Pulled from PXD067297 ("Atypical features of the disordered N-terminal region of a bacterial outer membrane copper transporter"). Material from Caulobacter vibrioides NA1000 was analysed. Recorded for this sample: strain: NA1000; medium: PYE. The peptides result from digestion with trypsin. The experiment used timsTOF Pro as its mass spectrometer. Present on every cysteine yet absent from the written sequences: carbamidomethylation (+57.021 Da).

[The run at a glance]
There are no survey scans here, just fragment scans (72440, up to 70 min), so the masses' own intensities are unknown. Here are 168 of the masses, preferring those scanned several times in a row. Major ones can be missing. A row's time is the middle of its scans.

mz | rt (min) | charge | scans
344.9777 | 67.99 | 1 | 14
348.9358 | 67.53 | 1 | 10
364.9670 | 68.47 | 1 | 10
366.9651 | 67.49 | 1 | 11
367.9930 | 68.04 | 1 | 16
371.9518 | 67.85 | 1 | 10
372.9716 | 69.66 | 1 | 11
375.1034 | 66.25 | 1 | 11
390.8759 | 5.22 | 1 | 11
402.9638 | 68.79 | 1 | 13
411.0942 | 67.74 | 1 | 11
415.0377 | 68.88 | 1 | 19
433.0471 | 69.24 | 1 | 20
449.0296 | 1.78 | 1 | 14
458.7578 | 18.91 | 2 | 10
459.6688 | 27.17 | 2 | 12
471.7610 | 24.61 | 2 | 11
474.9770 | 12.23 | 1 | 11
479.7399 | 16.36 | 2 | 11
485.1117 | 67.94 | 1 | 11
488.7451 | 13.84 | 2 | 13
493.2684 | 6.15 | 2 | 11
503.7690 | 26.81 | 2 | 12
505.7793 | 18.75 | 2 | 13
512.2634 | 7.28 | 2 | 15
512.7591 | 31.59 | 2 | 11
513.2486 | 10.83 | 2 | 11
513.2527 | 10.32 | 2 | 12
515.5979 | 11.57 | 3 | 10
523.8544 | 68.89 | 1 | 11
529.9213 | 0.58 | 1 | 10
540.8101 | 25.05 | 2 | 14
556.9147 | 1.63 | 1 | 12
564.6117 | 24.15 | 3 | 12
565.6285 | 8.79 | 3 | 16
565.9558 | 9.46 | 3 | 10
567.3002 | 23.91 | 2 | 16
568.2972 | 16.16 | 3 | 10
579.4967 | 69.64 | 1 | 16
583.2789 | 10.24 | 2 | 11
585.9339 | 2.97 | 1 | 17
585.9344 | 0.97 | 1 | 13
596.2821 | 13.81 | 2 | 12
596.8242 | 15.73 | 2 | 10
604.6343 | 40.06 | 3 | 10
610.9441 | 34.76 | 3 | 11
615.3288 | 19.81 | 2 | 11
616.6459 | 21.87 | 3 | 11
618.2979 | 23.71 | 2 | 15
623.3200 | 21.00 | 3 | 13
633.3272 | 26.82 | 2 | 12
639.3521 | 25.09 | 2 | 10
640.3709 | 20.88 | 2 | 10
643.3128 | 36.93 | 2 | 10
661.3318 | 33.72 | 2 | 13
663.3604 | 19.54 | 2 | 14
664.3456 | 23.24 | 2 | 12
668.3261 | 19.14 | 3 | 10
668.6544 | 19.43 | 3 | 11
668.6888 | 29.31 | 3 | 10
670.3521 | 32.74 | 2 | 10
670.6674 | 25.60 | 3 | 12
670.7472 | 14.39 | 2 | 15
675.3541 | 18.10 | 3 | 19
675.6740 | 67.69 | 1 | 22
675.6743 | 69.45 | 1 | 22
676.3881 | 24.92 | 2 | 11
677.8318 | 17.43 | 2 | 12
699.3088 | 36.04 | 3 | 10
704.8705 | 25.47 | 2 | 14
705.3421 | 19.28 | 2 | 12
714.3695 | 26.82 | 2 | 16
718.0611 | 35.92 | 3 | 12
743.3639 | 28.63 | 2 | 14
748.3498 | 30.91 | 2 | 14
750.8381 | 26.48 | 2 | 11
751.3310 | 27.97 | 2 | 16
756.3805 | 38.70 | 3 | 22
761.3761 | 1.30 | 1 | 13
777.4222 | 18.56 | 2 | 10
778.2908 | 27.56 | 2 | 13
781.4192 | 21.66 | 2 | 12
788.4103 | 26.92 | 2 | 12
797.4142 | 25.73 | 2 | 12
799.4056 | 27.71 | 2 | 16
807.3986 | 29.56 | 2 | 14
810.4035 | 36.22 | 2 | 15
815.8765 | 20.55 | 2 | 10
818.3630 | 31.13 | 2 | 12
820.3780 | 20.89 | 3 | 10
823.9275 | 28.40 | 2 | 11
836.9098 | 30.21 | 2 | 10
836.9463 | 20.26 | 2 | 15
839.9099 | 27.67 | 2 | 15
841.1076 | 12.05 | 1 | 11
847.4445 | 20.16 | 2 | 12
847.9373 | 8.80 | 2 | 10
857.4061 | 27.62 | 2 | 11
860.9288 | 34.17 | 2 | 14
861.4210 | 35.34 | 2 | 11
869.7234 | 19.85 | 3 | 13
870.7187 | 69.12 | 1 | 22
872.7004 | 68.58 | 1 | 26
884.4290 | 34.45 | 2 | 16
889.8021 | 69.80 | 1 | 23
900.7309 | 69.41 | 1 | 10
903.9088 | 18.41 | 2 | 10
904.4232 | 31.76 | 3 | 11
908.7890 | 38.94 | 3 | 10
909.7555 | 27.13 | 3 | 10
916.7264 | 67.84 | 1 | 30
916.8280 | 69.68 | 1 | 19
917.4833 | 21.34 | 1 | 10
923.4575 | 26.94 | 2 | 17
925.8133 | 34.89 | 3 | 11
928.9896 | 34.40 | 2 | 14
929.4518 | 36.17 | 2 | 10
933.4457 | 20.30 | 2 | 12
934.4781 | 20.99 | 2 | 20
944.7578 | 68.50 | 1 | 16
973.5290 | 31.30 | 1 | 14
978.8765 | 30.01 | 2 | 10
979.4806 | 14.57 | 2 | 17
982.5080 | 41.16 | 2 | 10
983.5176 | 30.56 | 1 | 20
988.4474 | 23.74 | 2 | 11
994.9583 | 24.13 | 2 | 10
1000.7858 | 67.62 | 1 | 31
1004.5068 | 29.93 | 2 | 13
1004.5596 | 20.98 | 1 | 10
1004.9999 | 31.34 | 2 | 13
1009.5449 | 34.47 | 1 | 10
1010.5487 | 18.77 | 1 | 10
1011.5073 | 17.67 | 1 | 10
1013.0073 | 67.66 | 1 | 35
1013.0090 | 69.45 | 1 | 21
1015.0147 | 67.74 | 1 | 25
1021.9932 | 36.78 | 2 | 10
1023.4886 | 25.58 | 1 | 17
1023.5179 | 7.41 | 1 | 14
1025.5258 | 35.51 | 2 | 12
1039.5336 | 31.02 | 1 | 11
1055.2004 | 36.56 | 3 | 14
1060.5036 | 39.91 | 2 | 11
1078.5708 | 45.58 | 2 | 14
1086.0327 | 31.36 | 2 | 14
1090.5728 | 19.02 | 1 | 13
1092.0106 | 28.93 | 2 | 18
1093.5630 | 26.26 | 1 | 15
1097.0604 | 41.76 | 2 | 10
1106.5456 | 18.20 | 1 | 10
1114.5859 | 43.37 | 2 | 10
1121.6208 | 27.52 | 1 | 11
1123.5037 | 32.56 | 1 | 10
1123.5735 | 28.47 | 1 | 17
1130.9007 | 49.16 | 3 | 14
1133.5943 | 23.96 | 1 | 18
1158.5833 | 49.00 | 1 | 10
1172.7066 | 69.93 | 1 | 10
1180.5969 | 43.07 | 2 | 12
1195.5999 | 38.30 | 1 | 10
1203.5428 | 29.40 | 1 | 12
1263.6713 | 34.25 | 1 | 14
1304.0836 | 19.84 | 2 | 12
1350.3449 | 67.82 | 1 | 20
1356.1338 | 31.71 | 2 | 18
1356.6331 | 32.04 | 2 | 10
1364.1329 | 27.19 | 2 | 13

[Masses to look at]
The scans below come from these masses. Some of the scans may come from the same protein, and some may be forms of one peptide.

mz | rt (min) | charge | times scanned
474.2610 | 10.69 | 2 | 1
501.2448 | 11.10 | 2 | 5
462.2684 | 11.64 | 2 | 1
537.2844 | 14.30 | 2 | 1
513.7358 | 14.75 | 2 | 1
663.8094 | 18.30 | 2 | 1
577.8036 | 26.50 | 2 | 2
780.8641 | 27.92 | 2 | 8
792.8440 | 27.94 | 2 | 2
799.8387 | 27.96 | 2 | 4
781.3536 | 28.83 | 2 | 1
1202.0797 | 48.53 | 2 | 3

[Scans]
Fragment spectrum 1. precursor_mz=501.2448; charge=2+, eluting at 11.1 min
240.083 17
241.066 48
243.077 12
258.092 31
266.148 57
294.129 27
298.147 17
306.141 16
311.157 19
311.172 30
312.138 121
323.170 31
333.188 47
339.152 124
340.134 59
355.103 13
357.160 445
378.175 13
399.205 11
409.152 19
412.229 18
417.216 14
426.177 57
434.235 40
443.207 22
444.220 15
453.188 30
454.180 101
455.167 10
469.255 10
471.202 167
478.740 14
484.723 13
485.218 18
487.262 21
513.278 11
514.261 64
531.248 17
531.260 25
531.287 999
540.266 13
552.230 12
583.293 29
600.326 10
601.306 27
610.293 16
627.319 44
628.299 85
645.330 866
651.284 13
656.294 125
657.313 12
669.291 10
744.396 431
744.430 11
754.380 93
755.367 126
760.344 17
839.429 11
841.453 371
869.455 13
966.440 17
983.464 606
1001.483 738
ID: CPVNPTTGR (prob. 99%)
Peak labels: 333.19: y3+, 434.24: y4+, 531.29: y5+, 266.15: y5++, 645.33: y6+, 323.17: y6++, 744.40: y7+, 841.45: y8+, 258.09: b2+, 357.16: b3+, 471.20: b4+, 513.28: y5-H2O+, 514.26: y5-NH3+, 627.32: y6-H2O+, 628.30: y6-NH3+, 412.23: y8-H2O++, 240.08: b2-H2O+, 339.15: b3-H2O+, 453.19: b4-H2O+, 454.18: b4-NH3+, 651.28: b6-H2O+, 443.21: a4+, 1001.48: parent+, 311.17: int PVN

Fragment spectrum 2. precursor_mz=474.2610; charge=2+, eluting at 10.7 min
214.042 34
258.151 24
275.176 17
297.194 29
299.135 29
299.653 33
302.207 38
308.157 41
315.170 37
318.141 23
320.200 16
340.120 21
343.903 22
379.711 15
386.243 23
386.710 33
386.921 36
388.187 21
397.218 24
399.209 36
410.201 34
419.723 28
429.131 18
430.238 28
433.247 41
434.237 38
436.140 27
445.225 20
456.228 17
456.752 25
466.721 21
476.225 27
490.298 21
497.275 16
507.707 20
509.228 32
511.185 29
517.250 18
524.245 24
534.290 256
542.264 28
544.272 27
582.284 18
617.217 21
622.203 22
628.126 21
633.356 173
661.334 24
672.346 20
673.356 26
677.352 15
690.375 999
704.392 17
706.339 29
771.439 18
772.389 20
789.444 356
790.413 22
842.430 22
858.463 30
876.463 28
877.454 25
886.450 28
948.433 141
ID: ASVGVTNTAK (prob. 99%)
Peak labels: 433.25: y4+, 534.29: y5+, 633.36: y6+, 690.38: y7+, 789.44: y8+, 876.46: y9+, 315.17: b4+, 673.36: y7-NH3+, 771.44: y8-H2O+, 386.71: y8-NH3++, 858.46: y9-H2O+, 430.24: y9-NH3++, 497.28: b6-H2O+

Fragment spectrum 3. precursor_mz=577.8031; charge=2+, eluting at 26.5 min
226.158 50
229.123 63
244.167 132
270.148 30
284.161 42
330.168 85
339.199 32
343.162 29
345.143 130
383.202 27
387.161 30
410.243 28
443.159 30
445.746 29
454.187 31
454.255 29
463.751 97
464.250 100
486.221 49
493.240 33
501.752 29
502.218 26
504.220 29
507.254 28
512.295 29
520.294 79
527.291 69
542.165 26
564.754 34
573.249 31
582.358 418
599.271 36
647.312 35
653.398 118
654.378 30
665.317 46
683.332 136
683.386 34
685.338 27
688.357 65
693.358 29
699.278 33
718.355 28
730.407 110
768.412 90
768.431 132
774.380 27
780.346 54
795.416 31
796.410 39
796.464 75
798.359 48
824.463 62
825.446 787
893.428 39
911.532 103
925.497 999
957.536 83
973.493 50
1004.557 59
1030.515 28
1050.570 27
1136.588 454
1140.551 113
ID: DLTGDAPAGIPK (prob. 99%)
Peak labels: 244.17: y2+, 582.36: y6+, 653.40: y7+, 768.43: y8+, 825.45: y9+, 463.75: y10++, 520.29: y11++, 330.17: b3+, 502.22: b5+, 573.25: b6+, 798.36: b9+, 226.16: y2-H2O+, 780.35: b9-H2O+, 893.43: b10-H2O+, 345.14: int TGDA, 464.25: y10++ isotope

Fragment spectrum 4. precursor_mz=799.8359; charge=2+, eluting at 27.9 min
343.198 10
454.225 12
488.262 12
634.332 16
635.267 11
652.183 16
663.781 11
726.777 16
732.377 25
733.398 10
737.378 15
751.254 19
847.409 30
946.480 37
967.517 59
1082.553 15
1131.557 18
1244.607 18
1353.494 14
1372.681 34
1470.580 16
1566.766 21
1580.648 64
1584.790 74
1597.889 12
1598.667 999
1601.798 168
ID: SANPEDVDVMEAGVK and a calcium ion in place of two protons (+37.947 Da), position not fixed by the fragments (prob. 40%)
Peak labels: 634.33: y6+, 733.40: y7+, 663.78: y12++, 652.18: b6+, 751.25: b7+, 1353.49: b13+, 1598.67: parent+

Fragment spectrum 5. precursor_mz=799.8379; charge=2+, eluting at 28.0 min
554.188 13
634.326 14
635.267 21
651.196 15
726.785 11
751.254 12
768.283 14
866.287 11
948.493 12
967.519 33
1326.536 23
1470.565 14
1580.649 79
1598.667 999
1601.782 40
ID: SANPEDVDVMEAGVK, carrying a calcium ion in place of two protons (+37.947 Da) at an undetermined site (prob. 40%)
Peak labels: 634.33: y6+, 1326.54: y12+, 751.25: b7+, 866.29: b8+, 1598.67: parent+

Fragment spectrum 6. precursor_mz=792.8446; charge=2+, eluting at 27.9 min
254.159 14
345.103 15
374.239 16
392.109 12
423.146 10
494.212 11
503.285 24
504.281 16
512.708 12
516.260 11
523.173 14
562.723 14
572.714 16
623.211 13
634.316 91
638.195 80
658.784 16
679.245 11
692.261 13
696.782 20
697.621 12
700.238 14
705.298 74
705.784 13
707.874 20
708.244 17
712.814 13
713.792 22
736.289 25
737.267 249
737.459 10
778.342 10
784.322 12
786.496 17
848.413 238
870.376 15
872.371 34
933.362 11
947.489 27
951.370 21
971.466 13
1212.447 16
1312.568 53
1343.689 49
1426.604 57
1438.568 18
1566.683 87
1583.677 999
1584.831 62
ID: SANPEDVDVMEAGVK with an aluminium ion in place of three protons (+23.958 Da) (unlocalised) (prob. 90%)
Peak labels: 374.24: y4+, 503.29: y5+, 634.32: y6+, 848.41: y8+, 947.49: y9+, 1312.57: y12+, 1426.60: y13+, 638.20: b6+, 737.27: b7+, 951.37: b9+, 1438.57: b14+, 705.30: y13-NH3++, 933.36: b9-H2O+, 784.32: parent-NH3++

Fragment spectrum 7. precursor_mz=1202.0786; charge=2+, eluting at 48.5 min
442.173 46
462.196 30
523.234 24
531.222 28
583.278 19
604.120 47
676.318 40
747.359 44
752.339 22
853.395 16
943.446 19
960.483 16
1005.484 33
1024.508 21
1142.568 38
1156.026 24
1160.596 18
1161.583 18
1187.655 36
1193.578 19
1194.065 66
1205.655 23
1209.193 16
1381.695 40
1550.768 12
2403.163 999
ID: GFQSNAFTGLGYSLVNAGEESVR (prob. 90%)
Peak labels: 676.32: y6+, 747.36: y7+, 960.48: y9+, 1160.60: y11+, 1550.77: y15+, 752.34: b7+, 853.40: b8+, 943.45: y9-NH3+, 1142.57: y11-H2O+, 1005.48: b10-H2O+, 1193.58: parent-NH3++, 2403.16: parent+

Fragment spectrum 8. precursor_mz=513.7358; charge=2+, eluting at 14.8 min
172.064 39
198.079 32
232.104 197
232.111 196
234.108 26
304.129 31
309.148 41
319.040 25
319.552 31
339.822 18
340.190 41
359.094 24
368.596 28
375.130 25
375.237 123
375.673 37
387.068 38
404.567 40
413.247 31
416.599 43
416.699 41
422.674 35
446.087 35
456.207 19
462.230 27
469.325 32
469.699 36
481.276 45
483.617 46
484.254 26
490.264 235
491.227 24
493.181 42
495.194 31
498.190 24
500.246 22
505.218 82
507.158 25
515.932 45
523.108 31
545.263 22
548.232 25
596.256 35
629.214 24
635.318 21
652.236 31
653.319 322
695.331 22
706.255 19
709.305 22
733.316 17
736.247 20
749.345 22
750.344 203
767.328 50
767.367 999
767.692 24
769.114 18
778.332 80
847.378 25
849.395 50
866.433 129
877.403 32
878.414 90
ID: CVNYDTVR (prob. 99%)
Peak labels: 375.24: y3+, 490.26: y4+, 653.32: y5+, 767.37: y6+, 866.43: y7+, 652.24: b5+, 635.32: y5-H2O+, 749.35: y6-H2O+, 750.34: y6-NH3+, 375.67: y6-NH3++, 849.40: y7-NH3+, 736.25: b6-NH3+, 232.11: a2+, 505.22: parent-NH3++

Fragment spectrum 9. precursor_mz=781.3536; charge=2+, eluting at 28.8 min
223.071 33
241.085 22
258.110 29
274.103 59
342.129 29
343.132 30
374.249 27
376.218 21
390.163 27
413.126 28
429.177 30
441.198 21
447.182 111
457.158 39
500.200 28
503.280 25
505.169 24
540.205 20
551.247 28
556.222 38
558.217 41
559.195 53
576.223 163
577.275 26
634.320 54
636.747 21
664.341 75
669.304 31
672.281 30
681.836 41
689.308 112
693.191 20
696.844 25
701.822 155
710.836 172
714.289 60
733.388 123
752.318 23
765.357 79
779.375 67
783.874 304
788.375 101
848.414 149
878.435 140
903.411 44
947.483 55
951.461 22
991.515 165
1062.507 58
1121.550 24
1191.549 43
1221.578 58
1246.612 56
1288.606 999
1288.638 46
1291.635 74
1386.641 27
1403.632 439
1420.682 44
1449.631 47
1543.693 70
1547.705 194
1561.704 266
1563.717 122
Against scan 6, this peptide measures about 22.98 Da lighter. Recurring here: scan 6's y5+, y6+, y8+ and y9+. Shifted by that mass: that scan's b7+ to 714.29, y13+ to 1403.63.
ID: SAN[+0.9840]PEDVDVMEAGVK (prob. 85%)
Peak labels: 503.28: y5+, 634.32: y6+, 733.39: y7+, 848.41: y8+, 947.48: y9+, 1062.51: y10+, 1191.55: y11+, 1288.61: y12+, 1403.63: y13+, 274.10: b3+, 500.20: b5+, 714.29: b7+, 1561.70: parent+, 342.13: int N[+0.9840]PE, 441.20: int PEDV, 457.16: int N[+0.9840]PED, 556.22: int PEDVD

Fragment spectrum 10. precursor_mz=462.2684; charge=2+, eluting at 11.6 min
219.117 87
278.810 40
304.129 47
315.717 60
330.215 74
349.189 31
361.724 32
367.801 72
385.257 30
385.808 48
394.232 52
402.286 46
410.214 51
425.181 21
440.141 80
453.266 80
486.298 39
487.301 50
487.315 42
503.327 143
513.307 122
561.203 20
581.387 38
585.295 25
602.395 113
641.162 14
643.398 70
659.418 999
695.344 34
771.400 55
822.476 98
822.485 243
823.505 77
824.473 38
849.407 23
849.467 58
ID: TYGVTVRK (prob. 99%)
Peak labels: 402.29: y3+, 503.33: y4+, 602.40: y5+, 659.42: y6+, 330.22: y6++, 822.49: y7+, 385.26: y3-NH3+, 486.30: y4-NH3+, 304.13: b3-H2O+, 453.27: parent-H2O++

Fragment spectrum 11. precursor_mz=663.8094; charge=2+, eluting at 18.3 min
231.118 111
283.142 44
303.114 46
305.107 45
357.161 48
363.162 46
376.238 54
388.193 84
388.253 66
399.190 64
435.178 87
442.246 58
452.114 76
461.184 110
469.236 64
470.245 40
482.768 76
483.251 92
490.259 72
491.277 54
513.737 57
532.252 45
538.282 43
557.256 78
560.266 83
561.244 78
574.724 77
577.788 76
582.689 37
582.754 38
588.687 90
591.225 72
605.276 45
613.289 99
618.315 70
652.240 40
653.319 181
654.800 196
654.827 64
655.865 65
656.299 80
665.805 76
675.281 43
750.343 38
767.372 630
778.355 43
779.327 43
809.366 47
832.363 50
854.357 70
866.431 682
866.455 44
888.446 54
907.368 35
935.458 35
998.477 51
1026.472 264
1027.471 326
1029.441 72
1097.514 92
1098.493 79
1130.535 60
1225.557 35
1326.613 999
Against scan 8, this peptide measures about 300.15 Da heavier. Shared peaks include that scan's y4+, y5+, y6+ and y7+.
ID: TGAACVNYDTVR (prob. 99%)
Peak labels: 490.26: y4+, 653.32: y5+, 767.37: y6+, 866.43: y7+, 1026.47: y8+, 513.74: y8++, 1097.51: y9+, 1225.56: y11+, 613.29: y11++, 461.18: b5+, 750.34: y6-NH3+, 283.14: b4-H2O+, 654.80: parent-H2O++, 1326.61: parent+, 303.11: int AAC, 1027.47: y8+ isotope

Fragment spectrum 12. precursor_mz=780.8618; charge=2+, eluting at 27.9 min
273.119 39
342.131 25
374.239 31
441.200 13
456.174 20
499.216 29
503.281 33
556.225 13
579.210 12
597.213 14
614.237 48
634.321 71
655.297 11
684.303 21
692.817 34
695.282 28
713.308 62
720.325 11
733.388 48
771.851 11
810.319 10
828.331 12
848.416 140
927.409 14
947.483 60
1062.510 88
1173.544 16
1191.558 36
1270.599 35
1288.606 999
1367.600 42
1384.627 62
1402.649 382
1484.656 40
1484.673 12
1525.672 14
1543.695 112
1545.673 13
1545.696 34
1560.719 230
Compared with scan 9, this peptide measures about 0.98 Da lighter. Recurring here: that scan's y5+, y6+, y7+, y8+, y9+, y10+, y11+ and y12+. Shifted by that mass: that scan's b3+ to 273.12, b5+ to 499.22, b7+ to 713.31, y13+ to 1402.65.
ID: SANPEDVDVMEAGVK (prob. 99%)
Peak labels: 374.24: y4+, 503.28: y5+, 634.32: y6+, 733.39: y7+, 848.42: y8+, 947.48: y9+, 1062.51: y10+, 1191.56: y11+, 1288.61: y12+, 1402.65: y13+, 273.12: b3+, 499.22: b5+, 614.24: b6+, 713.31: b7+, 828.33: b8+, 927.41: b9+, 1173.54: y11-H2O+, 1270.60: y12-H2O+, 1384.63: y13-H2O+, 692.82: y13-H2O++, 597.21: b6-NH3+, 810.32: b8-H2O+, 771.85: parent-H2O++, 1560.72: parent+, 342.13: int PED, 441.20: int PEDV, 456.17: int NPED, 556.23: int PEDVD

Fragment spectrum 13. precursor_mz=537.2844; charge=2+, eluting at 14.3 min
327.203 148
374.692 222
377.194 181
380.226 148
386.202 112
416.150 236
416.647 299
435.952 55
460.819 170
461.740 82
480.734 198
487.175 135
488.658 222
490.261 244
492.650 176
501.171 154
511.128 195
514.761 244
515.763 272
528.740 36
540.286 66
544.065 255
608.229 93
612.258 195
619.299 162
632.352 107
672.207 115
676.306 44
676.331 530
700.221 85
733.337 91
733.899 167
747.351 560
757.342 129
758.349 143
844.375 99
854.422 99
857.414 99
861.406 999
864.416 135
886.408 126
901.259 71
ID: LVNAGEESVR (prob. 99%)
Peak labels: 490.26: y4+, 619.30: y5+, 676.33: y6+, 747.35: y7+, 861.41: y8+, 480.73: y9++, 327.20: b3+, 844.38: y8-NH3+, 380.23: b4-H2O+

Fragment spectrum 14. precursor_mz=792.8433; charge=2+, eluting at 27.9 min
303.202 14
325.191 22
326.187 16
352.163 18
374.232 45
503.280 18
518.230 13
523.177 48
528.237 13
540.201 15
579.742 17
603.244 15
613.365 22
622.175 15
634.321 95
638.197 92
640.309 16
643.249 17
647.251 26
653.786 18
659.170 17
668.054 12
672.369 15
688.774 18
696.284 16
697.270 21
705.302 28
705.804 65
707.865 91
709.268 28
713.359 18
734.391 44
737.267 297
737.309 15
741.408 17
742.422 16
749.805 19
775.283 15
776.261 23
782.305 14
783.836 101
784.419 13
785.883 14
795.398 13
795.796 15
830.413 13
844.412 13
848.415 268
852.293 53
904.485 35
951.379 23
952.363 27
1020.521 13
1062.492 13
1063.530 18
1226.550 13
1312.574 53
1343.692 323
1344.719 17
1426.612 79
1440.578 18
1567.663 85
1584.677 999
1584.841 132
The same precursor as scan 6 and at about the same time. Recurring here: scan 6's b6+, b7+, y4+, y5+, y6+, y8+, y12+ and y13+.
ID: SANPEDVDVMEAGVK + an aluminium ion in place of three protons (+23.958 Da) (site open) (prob. 90%)
Peak labels: 303.20: y3+, 374.23: y4+, 503.28: y5+, 634.32: y6+, 848.42: y8+, 1312.57: y12+, 1426.61: y13+, 638.20: b6+, 737.27: b7+, 852.29: b8+, 830.41: y8-H2O+, 705.30: y13-NH3++, 352.16: b4-H2O+, 709.27: a7+, 783.84: parent-H2O++, 1584.68: parent+

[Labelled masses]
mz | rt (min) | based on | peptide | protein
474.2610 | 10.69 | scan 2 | ASVGVTNTAK | TonB-dependent receptor (A0A0H3C705)
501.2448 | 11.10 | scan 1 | CPVNPTTGR | TonB-dependent receptor (A0A0H3C705)
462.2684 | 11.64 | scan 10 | TYGVTVRK | TonB-dependent receptor (A0A0H3C705)
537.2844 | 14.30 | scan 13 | LVNAGEESVR | TonB-dependent receptor (A0A0H3C705)
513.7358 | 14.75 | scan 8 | CVNYDTVR | TonB-dependent receptor (A0A0H3C705)
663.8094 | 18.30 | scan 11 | TGAACVNYDTVR | TonB-dependent receptor (A0A0H3C705)
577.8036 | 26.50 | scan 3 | DLTGDAPAGIPK | TonB-dependent receptor (A0A0H3C705)
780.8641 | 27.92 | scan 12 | SANPEDVDVMEAGVK | TonB-dependent receptor (A0A0H3C705)
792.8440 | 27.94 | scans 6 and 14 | SANPEDVDVMEAGVK with an aluminium ion in place of three protons (+23.958 Da) (unlocalised) | TonB-dependent receptor (A0A0H3C705)
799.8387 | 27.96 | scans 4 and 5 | SANPEDVDVMEAGVK with a calcium ion in place of two protons (+37.947 Da); the site is not settled (only a guess) | TonB-dependent receptor (A0A0H3C705), if the peptide is right
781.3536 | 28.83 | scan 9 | SAN[+0.9840]PEDVDVMEAGVK | TonB-dependent receptor (A0A0H3C705)
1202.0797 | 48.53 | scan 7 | GFQSNAFTGLGYSLVNAGEESVR | TonB-dependent receptor (A0A0H3C705)

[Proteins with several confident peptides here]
- Scans 1, 2, 3, 6, 7, 8, 9, 10, 11, 12, 13 and 14: 9 peptides of TonB-dependent receptor (CCNA_01042, A0A0H3C705). These scans cover residues 601-615, 634-656, 687-707, 713-724, 774-783 and 822-829 of its 831 residues. Scans 4 and 5 may belong here too.